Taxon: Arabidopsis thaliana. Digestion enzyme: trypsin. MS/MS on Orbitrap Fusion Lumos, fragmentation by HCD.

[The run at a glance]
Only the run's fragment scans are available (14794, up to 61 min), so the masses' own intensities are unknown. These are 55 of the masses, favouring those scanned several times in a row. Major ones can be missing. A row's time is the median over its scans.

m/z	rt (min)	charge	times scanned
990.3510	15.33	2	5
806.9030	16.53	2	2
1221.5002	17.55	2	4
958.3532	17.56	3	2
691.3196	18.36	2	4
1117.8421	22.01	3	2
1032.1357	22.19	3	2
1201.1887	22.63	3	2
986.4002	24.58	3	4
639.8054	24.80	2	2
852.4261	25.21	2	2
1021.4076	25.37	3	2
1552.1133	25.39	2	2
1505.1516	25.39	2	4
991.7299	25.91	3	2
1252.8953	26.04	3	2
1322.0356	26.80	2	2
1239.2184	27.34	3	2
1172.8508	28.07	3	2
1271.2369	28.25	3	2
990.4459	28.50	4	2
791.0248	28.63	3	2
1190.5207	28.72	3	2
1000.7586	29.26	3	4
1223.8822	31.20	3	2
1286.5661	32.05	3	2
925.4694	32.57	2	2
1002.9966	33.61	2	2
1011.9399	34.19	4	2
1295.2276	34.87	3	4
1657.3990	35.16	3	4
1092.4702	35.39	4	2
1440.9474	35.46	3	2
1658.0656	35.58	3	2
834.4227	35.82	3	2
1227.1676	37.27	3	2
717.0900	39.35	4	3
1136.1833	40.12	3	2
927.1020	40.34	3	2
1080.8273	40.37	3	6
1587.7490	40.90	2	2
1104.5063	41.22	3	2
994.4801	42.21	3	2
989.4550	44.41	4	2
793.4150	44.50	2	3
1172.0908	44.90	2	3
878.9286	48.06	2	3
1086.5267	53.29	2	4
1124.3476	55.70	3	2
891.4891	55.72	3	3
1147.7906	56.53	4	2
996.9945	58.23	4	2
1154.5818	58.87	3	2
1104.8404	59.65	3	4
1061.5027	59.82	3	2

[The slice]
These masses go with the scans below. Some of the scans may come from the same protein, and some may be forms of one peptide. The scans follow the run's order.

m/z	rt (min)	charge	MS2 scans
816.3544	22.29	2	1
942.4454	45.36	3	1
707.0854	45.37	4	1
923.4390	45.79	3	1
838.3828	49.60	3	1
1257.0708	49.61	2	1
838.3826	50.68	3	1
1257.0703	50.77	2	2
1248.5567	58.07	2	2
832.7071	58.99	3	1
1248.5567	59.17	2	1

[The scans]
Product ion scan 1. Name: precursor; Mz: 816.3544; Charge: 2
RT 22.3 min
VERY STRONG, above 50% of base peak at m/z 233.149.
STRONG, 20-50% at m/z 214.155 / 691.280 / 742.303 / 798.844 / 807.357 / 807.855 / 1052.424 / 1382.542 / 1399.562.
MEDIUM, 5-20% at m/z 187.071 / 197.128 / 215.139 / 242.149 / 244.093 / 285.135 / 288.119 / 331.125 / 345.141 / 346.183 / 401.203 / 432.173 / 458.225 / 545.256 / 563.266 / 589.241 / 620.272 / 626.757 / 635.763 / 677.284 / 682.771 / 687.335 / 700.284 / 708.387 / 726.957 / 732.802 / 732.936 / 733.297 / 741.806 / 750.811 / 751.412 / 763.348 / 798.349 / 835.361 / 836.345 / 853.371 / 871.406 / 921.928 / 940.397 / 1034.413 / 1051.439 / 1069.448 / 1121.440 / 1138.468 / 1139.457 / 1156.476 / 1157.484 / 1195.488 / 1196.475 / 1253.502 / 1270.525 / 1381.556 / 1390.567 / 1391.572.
Assignments: 233.149: y2, 563.266: y6, 1390.567: y13, 242.149: b2, 853.371: b7, 940.397: b8, 1069.448: b9, 1156.476: b10, 1270.525: b12, 635.763: b12²⁺, 1399.562: b13, 700.284: b13²⁺, 750.811: b14²⁺, 215.139: y2-H2O, 401.203: y4-H2O, 458.225: y5-H2O, 545.256: y6-H2O, 620.272: b5-NH3, 835.361: b7-H2O, 836.345: b7-NH3, 1051.439: b9-H2O, 1052.424: b9-NH3, 1138.468: b10-H2O, 1139.457: b10-NH3, 1195.488: b11-H2O, 1196.475: b11-NH3, 1253.502: b12-NH3, 626.757: b12-H2O²⁺, 1381.556: b13-H2O, 1382.542: b13-NH3, 691.280: b13-H2O²⁺, 741.806: b14-H2O²⁺, 742.303: b14-NH3²⁺, 214.155: a2, 807.357: p-H2O²⁺, 187.071: int(GE), 244.093: int(GGE), 288.119: int(GET), 331.125: int(ESGG), 345.141: int(GGET), 807.855: p-H2O²⁺ iso1, 1157.484: b10 iso1, 1391.572: y13 iso1
Suggested sequence: QIEEHTDSESGGETL
P(correct): 0.99
Could also be: -
Source protein: MDIS1-interacting receptor like kinase 2 (MIK2, Q8VZG8)

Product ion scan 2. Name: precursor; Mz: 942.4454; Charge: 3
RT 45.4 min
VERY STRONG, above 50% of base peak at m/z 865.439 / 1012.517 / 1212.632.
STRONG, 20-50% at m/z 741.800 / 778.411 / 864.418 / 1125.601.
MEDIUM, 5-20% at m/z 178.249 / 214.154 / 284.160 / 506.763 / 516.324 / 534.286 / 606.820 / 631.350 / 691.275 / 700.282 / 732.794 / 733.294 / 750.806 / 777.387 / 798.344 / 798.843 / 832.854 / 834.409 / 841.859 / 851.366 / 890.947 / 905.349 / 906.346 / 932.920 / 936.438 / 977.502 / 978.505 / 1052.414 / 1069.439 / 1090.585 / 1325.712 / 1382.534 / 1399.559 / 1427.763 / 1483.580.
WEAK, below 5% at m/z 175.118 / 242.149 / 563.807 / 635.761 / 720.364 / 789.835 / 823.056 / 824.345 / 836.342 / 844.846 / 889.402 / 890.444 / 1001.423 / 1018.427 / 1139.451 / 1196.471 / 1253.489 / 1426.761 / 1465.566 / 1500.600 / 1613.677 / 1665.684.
Relative to scan 1, this peptide measures about 1193.62 Da heavier. Shared peaks include that scan's b2, b9, b12²⁺, b13, b13²⁺ and b14²⁺. Moved by the same mass: that scan's y2 to 1426.761 (y12 here).
Assignments: 175.118: y1, 516.324: y4, 631.350: y5, 778.411: y6, 1012.517: y8, 506.763: y8²⁺, 1125.601: y9, 1212.632: y10, 606.820: y10²⁺, 1325.712: y11, 1426.761: y12, 242.149: b2, 1069.439: b9, 635.761: b12²⁺, 1399.559: b13, 700.282: b13²⁺, 1500.600: b14, 750.806: b14²⁺, 1613.677: b15, 836.342: b7-NH3, 1052.414: b9-NH3, 1139.451: b10-NH3, 1196.471: b11-NH3, 1253.489: b12-NH3, 1382.534: b13-NH3, 691.275: b13-H2O²⁺, 1483.580: b14-NH3, 741.800: b14-H2O²⁺, 798.344: b15-H2O²⁺, 841.859: b16-H2O²⁺, 214.154: a2, 936.438: p-H2O³⁺, 798.843: b15-H2O²⁺ iso1, 1427.763: y12 iso1
Suggested sequence: QIEEHTDSESGGETLSIFSFDGK[Carbamidomethyl]VR
P(correct): 0.70
Could also be: -
Source protein: MDIS1-interacting receptor like kinase 2 (MIK2, Q8VZG8), if the peptide is right

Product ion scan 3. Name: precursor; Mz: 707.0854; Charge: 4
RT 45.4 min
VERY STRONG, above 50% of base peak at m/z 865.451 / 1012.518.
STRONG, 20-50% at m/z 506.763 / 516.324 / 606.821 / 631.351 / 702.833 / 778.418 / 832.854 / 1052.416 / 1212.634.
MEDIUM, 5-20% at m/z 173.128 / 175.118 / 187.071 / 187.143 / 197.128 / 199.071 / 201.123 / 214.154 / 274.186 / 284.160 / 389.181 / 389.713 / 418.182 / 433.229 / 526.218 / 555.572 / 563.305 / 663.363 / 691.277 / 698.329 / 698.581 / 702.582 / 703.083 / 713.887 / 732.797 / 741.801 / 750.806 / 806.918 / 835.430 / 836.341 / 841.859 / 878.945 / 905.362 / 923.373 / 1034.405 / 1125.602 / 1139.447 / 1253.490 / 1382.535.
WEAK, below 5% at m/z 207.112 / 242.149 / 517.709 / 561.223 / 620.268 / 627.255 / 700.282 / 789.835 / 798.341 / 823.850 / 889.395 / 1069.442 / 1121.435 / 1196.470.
Relative to scan 1, the neutral mass is about 1193.62 Da heavier. Recurring here: scan 1's b2, b9, b13²⁺ and b14²⁺.
Assignments: 175.118: y1, 274.186: y2, 516.324: y4, 631.351: y5, 778.418: y6, 389.713: y6²⁺, 865.451: y7, 433.229: y7²⁺, 1012.518: y8, 506.763: y8²⁺, 1125.602: y9, 563.305: y9²⁺, 1212.634: y10, 606.821: y10²⁺, 663.363: y11²⁺, 713.887: y12²⁺, 806.918: y14²⁺, 835.430: y15²⁺, 878.945: y16²⁺, 242.149: b2, 1069.442: b9, 700.282: b13²⁺, 750.806: b14²⁺, 620.268: b5-NH3, 836.341: b7-NH3, 418.182: b7-H2O²⁺, 923.373: b8-NH3, 1052.416: b9-NH3, 526.218: b9-H2O²⁺, 1139.447: b10-NH3, 1196.470: b11-NH3, 1253.490: b12-NH3, 1382.535: b13-NH3, 691.277: b13-H2O²⁺, 741.801: b14-H2O²⁺, 798.341: b15-H2O²⁺, 841.859: b16-H2O²⁺, 214.154: a2, 702.582: p-H2O⁴⁺, 702.833: p-NH3⁴⁺, 173.128: int(LS-CO), 187.071: int(GE), 201.123: int(LS), 703.083: p-NH3⁴⁺ iso1
Suggested sequence: QIEEHTDSESGGETLSIFSFDGK[Carbamidomethyl]VR
P(correct): 0.70
Could also be: -
Source protein: MDIS1-interacting receptor like kinase 2 (MIK2, Q8VZG8), if the peptide is right

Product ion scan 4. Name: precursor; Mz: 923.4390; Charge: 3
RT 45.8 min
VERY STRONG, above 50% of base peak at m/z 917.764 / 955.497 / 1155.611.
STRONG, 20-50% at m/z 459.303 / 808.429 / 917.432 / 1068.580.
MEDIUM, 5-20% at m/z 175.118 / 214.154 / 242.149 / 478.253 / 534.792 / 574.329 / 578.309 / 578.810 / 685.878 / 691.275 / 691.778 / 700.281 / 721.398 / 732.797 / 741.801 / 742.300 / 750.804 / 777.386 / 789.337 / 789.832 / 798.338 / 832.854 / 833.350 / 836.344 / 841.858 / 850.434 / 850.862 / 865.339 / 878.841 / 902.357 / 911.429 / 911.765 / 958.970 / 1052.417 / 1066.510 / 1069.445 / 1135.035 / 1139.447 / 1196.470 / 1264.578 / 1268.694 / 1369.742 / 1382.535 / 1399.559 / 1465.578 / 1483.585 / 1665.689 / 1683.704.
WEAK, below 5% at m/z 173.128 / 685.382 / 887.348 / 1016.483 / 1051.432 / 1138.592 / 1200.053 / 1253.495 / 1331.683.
Relative to scan 1, this peptide measures about 1136.60 Da heavier. The peaks in common include that scan's b2, b9, b13, b13²⁺ and b14²⁺. Shifted by that mass: scan 1's y2 to 1369.742 (y12 here).
Assignments: 175.118: y1, 459.303: y4, 574.329: y5, 721.398: y6, 808.429: y7, 955.497: y8, 478.253: y8²⁺, 1068.580: y9, 534.792: y9²⁺, 1155.611: y10, 578.309: y10²⁺, 1268.694: y11, 1369.742: y12, 685.382: y12²⁺, 850.434: y16²⁺, 1066.510: y20²⁺, 1135.035: y21²⁺, 242.149: b2, 1069.445: b9, 1399.559: b13, 700.281: b13²⁺, 750.804: b14²⁺, 850.862: b16²⁺, 1138.592: y10-NH3, 836.344: b7-NH3, 1051.432: b9-H2O, 1052.417: b9-NH3, 1139.447: b10-NH3, 1196.470: b11-NH3, 1253.495: b12-NH3, 1382.535: b13-NH3, 691.275: b13-H2O²⁺, 1483.585: b14-NH3, 741.801: b14-H2O²⁺, 798.338: b15-H2O²⁺, 1683.704: b16-NH3, 841.858: b16-H2O²⁺, 214.154: a2, 917.432: p-H2O³⁺, 917.764: p-NH3³⁺, 578.810: y10²⁺ iso1, 685.878: y12²⁺ iso1, 691.778: b13-H2O²⁺ iso1, 742.300: b14-H2O²⁺ iso1
Suggested sequence: QIEEHTDSESGGETLSIFSFDGKVR
P(correct): 0.99
Could also be: -
Source protein: MDIS1-interacting receptor like kinase 2 (MIK2, Q8VZG8)

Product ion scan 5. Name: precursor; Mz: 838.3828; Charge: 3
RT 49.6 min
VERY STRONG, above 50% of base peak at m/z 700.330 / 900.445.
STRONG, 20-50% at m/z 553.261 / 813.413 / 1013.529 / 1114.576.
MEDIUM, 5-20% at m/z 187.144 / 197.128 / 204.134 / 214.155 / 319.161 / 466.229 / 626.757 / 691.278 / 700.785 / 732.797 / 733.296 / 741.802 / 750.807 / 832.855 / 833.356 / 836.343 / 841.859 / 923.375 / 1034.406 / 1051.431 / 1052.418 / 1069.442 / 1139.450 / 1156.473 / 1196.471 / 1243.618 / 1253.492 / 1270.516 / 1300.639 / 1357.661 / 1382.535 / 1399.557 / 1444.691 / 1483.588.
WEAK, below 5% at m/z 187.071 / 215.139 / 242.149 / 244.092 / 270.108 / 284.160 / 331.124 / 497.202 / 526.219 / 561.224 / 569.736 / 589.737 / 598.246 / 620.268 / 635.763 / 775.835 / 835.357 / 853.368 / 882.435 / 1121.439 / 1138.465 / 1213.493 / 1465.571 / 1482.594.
Relative to scan 4, this peptide measures about 255.17 Da lighter. Shared peaks include scan 4's b2, b9, b13 and b14²⁺. Moved by the same mass: scan 4's y4 to 204.134 (y2 here), y5 to 319.161 (y3 here), y6 to 466.229 (y4 here), y7 to 553.261 (y5 here), y8 to 700.330 (y6 here).
Assignments: 204.134: y2, 319.161: y3, 466.229: y4, 553.261: y5, 700.330: y6, 813.413: y7, 900.445: y8, 1013.529: y9, 1114.576: y10, 1243.618: y11, 1300.639: y12, 1357.661: y13, 1444.691: y14, 242.149: b2, 853.368: b7, 1069.442: b9, 1156.473: b10, 1213.493: b11, 1270.516: b12, 635.763: b12²⁺, 1399.557: b13, 750.807: b14²⁺, 882.435: y8-H2O, 620.268: b5-NH3, 835.357: b7-H2O, 836.343: b7-NH3, 923.375: b8-NH3, 1051.431: b9-H2O, 1052.418: b9-NH3, 526.219: b9-H2O²⁺, 1138.465: b10-H2O, 1139.450: b10-NH3, 569.736: b10-H2O²⁺, 1196.471: b11-NH3, 598.246: b11-H2O²⁺, 1253.492: b12-NH3, 626.757: b12-H2O²⁺, 1382.535: b13-NH3, 691.278: b13-H2O²⁺, 1482.594: b14-H2O, 1483.588: b14-NH3, 741.802: b14-H2O²⁺, 841.859: b16-H2O²⁺, 214.155: a2, 187.071: int(GE), 187.144: int(TL-CO), 197.128: int(TL-H2O), 215.139: int(TL), 244.092: int(GGE), 331.124: int(ESGG), 497.202: int(FSFD)
Suggested sequence: QIEEHTDSESGGETLSIFSFDGK
P(correct): 0.99
Could also be: -
Source protein: MDIS1-interacting receptor like kinase 2 (MIK2, Q8VZG8)

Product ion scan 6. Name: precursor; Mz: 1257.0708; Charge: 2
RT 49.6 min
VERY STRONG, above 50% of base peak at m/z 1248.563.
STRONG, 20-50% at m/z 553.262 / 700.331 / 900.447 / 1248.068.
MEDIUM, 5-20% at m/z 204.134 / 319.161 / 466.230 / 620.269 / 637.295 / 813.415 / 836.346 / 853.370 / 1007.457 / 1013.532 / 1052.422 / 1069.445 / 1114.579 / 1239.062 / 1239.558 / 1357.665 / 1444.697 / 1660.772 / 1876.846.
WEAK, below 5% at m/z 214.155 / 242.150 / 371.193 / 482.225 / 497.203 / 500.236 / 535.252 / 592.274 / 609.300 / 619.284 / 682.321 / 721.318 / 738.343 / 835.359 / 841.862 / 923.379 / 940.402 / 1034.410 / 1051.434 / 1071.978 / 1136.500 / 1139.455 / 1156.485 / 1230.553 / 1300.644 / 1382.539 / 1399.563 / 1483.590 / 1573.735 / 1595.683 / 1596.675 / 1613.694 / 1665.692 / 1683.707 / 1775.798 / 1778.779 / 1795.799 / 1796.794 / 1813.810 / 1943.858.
Same neutral mass as scan 5, at another charge and at about the same time. Shared peaks include that scan's y6, y7, y8, y9, y10, y12, y13 and y14.
Assignments: 204.134: y2, 319.161: y3, 466.230: y4, 553.262: y5, 700.331: y6, 813.415: y7, 900.447: y8, 1013.532: y9, 1114.579: y10, 1300.644: y12, 1357.665: y13, 1444.697: y14, 1573.735: y15, 1660.772: y16, 1775.798: y17, 1876.846: y18, 1007.457: y19²⁺, 1071.978: y20²⁺, 1136.500: y21²⁺, 242.150: b2, 371.193: b3, 500.236: b4, 637.295: b5, 738.343: b6, 853.370: b7, 940.402: b8, 1069.445: b9, 1156.485: b10, 1399.563: b13, 1613.694: b15, 1813.810: b17, 535.252: y5-H2O, 682.321: y6-H2O, 482.225: b4-H2O, 619.284: b5-H2O, 620.269: b5-NH3, 721.318: b6-NH3, 835.359: b7-H2O, 836.346: b7-NH3, 923.379: b8-NH3, 1051.434: b9-H2O, 1052.422: b9-NH3, 1139.455: b10-NH3, 1382.539: b13-NH3, 1483.590: b14-NH3, 1595.683: b15-H2O, 1596.675: b15-NH3, 1683.707: b16-NH3, 841.862: b16-H2O²⁺, 1795.799: b17-H2O, 1796.794: b17-NH3, 1943.858: b18-NH3, 214.155: a2, 609.300: a5, 1248.068: p-H2O²⁺, 1248.563: p-NH3²⁺, 497.203: int(EEHT)
Suggested sequence: QIEEHTDSESGGETLSIFSFDGK
P(correct): 0.99
Could also be: -
Source protein: MDIS1-interacting receptor like kinase 2 (MIK2, Q8VZG8)

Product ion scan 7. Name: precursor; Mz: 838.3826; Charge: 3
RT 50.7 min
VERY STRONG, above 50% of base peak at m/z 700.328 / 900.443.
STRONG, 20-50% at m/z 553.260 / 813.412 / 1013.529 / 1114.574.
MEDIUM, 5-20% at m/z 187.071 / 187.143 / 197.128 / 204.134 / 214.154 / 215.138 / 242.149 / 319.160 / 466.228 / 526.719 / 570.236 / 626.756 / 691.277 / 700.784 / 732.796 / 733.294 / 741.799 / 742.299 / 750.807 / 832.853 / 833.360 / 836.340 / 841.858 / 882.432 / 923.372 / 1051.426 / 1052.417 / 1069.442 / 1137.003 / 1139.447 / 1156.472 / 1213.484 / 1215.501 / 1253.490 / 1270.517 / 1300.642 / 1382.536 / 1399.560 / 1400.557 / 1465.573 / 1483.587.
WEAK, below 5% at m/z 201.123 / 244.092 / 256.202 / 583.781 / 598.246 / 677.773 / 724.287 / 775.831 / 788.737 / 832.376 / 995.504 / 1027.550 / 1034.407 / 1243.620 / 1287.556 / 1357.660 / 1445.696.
The same precursor as scan 5. Shared peaks include scan 5's y6, y7, y8, y9, y10, y11, y12 and y13.
Assignments: 204.134: y2, 319.160: y3, 466.228: y4, 553.260: y5, 700.328: y6, 813.412: y7, 900.443: y8, 1013.529: y9, 1114.574: y10, 1243.620: y11, 1300.642: y12, 1357.660: y13, 242.149: b2, 1069.442: b9, 1156.472: b10, 1213.484: b11, 1270.517: b12, 1399.560: b13, 750.807: b14²⁺, 882.432: y8-H2O, 836.340: b7-NH3, 923.372: b8-NH3, 1051.426: b9-H2O, 1052.417: b9-NH3, 1139.447: b10-NH3, 598.246: b11-H2O²⁺, 1253.490: b12-NH3, 626.756: b12-H2O²⁺, 1382.536: b13-NH3, 691.277: b13-H2O²⁺, 1483.587: b14-NH3, 741.799: b14-H2O²⁺, 742.299: b14-NH3²⁺, 841.858: b16-H2O²⁺, 214.154: a2, 832.376: p-H2O³⁺, 187.071: int(GE), 187.143: int(TL-CO), 197.128: int(TL-H2O), 201.123: int(LS), 215.138: int(TL), 244.092: int(GGE), 1400.557: b13 iso1
Suggested sequence: QIEEHTDSESGGETLSIFSFDGK
P(correct): 0.99
Could also be: -
Source protein: MDIS1-interacting receptor like kinase 2 (MIK2, Q8VZG8)

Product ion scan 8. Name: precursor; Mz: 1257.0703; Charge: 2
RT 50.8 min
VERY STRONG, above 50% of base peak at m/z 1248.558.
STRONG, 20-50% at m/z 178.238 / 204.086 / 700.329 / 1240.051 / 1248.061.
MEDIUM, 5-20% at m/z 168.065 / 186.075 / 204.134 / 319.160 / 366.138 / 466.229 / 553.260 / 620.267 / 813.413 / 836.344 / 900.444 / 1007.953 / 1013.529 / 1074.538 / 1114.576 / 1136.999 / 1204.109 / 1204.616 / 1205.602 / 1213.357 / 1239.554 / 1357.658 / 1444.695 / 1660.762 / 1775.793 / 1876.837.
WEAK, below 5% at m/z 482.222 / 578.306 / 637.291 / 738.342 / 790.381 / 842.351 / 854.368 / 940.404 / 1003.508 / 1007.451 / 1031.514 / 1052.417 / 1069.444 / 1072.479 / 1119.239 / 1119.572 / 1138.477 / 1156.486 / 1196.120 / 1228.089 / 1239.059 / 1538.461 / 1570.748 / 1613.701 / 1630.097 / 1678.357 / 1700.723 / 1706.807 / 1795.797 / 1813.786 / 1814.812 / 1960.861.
The same neutral mass as scan 7, at another charge and at about the same time. Shared peaks include scan 7's y4, y5, y6, y7, y8, y9, y10 and y13.
Assignments: 204.134: y2, 319.160: y3, 466.229: y4, 553.260: y5, 700.329: y6, 813.413: y7, 900.444: y8, 1013.529: y9, 1114.576: y10, 1357.658: y13, 1444.695: y14, 1660.762: y16, 1775.793: y17, 1876.837: y18, 1007.451: y19²⁺, 637.291: b5, 738.342: b6, 940.404: b8, 1069.444: b9, 1156.486: b10, 1613.701: b15, 1700.723: b16, 1813.786: b17, 1960.861: b18, 482.222: b4-H2O, 620.267: b5-NH3, 836.344: b7-NH3, 1052.417: b9-NH3, 1138.477: b10-H2O, 842.351: b16-NH3²⁺, 1795.797: b17-H2O, 1248.061: p-H2O²⁺, 1248.558: p-NH3²⁺, 1007.953: y19²⁺ iso1
Suggested sequence: QIEEHTDSESGGETLSIFSFDGK
P(correct): 0.99
Could also be: -
Source protein: MDIS1-interacting receptor like kinase 2 (MIK2, Q8VZG8)

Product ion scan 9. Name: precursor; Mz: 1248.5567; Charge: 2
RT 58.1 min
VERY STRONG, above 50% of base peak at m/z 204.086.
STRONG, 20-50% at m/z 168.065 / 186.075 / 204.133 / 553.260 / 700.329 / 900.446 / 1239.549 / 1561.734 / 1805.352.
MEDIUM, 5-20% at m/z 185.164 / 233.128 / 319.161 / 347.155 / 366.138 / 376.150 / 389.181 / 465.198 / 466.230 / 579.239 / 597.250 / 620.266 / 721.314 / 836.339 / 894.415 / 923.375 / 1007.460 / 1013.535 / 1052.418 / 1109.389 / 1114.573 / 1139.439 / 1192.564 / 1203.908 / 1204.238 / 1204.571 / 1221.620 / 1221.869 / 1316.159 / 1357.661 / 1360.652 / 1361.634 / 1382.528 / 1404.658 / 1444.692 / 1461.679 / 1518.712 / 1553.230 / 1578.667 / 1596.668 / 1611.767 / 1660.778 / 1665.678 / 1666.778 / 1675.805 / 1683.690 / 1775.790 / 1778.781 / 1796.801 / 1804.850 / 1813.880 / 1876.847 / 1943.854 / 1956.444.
Relative to scan 7, the neutral mass is about 17.03 Da lighter. The peaks in common include that scan's y3, y4, y5, y6, y8, y9, y10 and y13. Shifted by that mass: scan 7's b9 to 1052.418, b10 to 1139.439, b13 to 1382.528.
Assignments: 204.133: y2, 319.161: y3, 466.230: y4, 553.260: y5, 700.329: y6, 900.446: y8, 1013.535: y9, 1114.573: y10, 1357.661: y13, 1444.692: y14, 1660.778: y16, 1775.790: y17, 1876.847: y18, 1007.460: y19²⁺, 620.266: b5, 721.314: b6, 836.339: b7, 923.375: b8, 1052.418: b9, 1139.439: b10, 1382.528: b13, 1596.668: b15, 1683.690: b16, 1796.801: b17, 1943.854: b18, 465.198: b4-H2O, 1578.667: b15-H2O, 1665.678: b16-H2O, 1778.781: b17-H2O, 1239.549: p-H2O²⁺
Suggested sequence: [Gln->pyro-Glu]-QIEEHTDSESGGETLSIFSFDGK
P(correct): 0.99
Could also be: -
Source protein: MDIS1-interacting receptor like kinase 2 (MIK2, Q8VZG8)

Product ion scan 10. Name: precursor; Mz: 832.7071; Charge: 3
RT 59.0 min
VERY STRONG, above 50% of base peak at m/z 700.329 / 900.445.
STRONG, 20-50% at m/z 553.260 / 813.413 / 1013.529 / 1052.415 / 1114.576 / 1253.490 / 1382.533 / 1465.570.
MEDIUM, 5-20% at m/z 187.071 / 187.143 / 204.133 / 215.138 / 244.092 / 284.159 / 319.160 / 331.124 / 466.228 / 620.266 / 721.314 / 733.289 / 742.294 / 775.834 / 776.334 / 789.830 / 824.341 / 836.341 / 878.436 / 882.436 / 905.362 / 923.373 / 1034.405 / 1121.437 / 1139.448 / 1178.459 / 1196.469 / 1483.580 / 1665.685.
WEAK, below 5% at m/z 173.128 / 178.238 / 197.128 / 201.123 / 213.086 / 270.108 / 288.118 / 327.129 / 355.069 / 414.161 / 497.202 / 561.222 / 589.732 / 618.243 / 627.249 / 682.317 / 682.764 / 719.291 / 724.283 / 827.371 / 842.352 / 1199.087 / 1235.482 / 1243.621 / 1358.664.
The same neutral mass as scan 9, in a different charge state. The peaks in common include scan 9's y2, y3, y4, y5, y6, y8, y9 and y10.
Assignments: 204.133: y2, 319.160: y3, 466.228: y4, 553.260: y5, 700.329: y6, 813.413: y7, 900.445: y8, 1013.529: y9, 1114.576: y10, 1243.621: y11, 620.266: b5, 721.314: b6, 836.341: b7, 923.373: b8, 1052.415: b9, 1139.448: b10, 1196.469: b11, 1253.490: b12, 627.249: b12²⁺, 1382.533: b13, 1483.580: b14, 742.294: b14²⁺, 842.352: b16²⁺, 682.317: y6-H2O, 882.436: y8-H2O, 905.362: b8-H2O, 1034.405: b9-H2O, 1121.437: b10-H2O, 561.222: b10-H2O²⁺, 1178.459: b11-H2O, 589.732: b11-H2O²⁺, 1235.482: b12-H2O, 618.243: b12-H2O²⁺, 682.764: b13-H2O²⁺, 1465.570: b14-H2O, 733.289: b14-H2O²⁺, 789.830: b15-H2O²⁺, 1665.685: b16-H2O, 197.128: a2, 173.128: int(LS-CO), 187.071: int(GE), 187.143: int(TL-CO), 201.123: int(LS), 215.138: int(TL), 244.092: int(GGE), 270.108: int(GET-H2O), 288.118: int(GET), 331.124: int(ESGG), 497.202: int(EEHT)
Suggested sequence: [Gln->pyro-Glu]-QIEEHTDSESGGETLSIFSFDGK
P(correct): 0.99
Could also be: -
Source protein: MDIS1-interacting receptor like kinase 2 (MIK2, Q8VZG8)

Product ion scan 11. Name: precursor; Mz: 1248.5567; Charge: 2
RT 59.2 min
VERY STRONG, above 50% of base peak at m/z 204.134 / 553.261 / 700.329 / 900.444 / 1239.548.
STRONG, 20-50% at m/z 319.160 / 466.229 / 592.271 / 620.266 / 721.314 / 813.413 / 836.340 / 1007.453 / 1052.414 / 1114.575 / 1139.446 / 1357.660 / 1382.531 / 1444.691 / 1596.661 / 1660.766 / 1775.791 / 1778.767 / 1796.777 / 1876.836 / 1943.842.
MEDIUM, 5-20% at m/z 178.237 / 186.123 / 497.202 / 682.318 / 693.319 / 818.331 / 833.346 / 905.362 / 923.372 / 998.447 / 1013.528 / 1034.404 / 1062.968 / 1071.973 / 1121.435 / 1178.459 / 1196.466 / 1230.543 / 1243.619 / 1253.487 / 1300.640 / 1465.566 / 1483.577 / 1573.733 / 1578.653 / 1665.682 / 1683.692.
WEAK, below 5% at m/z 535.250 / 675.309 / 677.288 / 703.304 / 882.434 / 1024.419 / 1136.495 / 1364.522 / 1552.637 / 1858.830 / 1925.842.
The same precursor as scan 9. Recurring here: that scan's y9, y10, y13, y14, y16, y17, y18 and y19²⁺.
Assignments: 204.134: y2, 319.160: y3, 466.229: y4, 553.261: y5, 700.329: y6, 813.413: y7, 900.444: y8, 1013.528: y9, 1114.575: y10, 1243.619: y11, 1300.640: y12, 1357.660: y13, 1444.691: y14, 1573.733: y15, 1660.766: y16, 1775.791: y17, 1876.836: y18, 1007.453: y19²⁺, 1071.973: y20²⁺, 1136.495: y21²⁺, 620.266: b5, 721.314: b6, 836.340: b7, 923.372: b8, 1052.414: b9, 1139.446: b10, 1196.466: b11, 1253.487: b12, 1382.531: b13, 1483.577: b14, 1596.661: b15, 1683.692: b16, 1796.777: b17, 1943.842: b18, 186.123: y2-H2O, 535.250: y5-H2O, 682.318: y6-H2O, 882.434: y8-H2O, 1858.830: y18-H2O, 998.447: y19-H2O²⁺, 1062.968: y20-H2O²⁺, 703.304: b6-H2O, 818.331: b7-H2O, 905.362: b8-H2O, 1034.404: b9-H2O, 1121.435: b10-H2O, 1178.459: b11-H2O, 1364.522: b13-H2O, 1465.566: b14-H2O, 1578.653: b15-H2O, 1665.682: b16-H2O, 833.346: b16-H2O²⁺, 1778.767: b17-H2O, 1925.842: b18-H2O, 592.271: a5, 693.319: a6, 1024.419: a9, 1239.548: p-H2O²⁺, 497.202: int(EEHT)
Suggested sequence: [Gln->pyro-Glu]-QIEEHTDSESGGETLSIFSFDGK
P(correct): 0.99
Could also be: -
Source protein: MDIS1-interacting receptor like kinase 2 (MIK2, Q8VZG8)

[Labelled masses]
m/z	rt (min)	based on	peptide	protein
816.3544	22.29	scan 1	QIEEHTDSESGGETL	MIK2
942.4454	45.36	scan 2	QIEEHTDSESGGETLSIFSFDGK[Carbamidomethyl]VR (uncertain)	MIK2, if the peptide is right
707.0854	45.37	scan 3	QIEEHTDSESGGETLSIFSFDGK[Carbamidomethyl]VR (uncertain)	MIK2, if the peptide is right
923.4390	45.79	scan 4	QIEEHTDSESGGETLSIFSFDGKVR	MIK2
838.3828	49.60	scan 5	QIEEHTDSESGGETLSIFSFDGK	MIK2
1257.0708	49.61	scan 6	QIEEHTDSESGGETLSIFSFDGK	MIK2
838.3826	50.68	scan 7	QIEEHTDSESGGETLSIFSFDGK	MIK2
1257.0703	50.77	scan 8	QIEEHTDSESGGETLSIFSFDGK	MIK2
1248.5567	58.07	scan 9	[Gln->pyro-Glu]-QIEEHTDSESGGETLSIFSFDGK	MIK2
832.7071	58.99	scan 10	[Gln->pyro-Glu]-QIEEHTDSESGGETLSIFSFDGK	MIK2
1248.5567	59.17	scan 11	[Gln->pyro-Glu]-QIEEHTDSESGGETLSIFSFDGK	MIK2

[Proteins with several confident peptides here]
- Scans 1, 4, 5, 6, 7, 8, 9, 10 and 11: 3 peptides of MDIS1-interacting receptor like kinase 2 (MIK2, Q8VZG8). These scans cover residues 740-764 of its 1045 residues. Scans 2 and 3 may belong here too.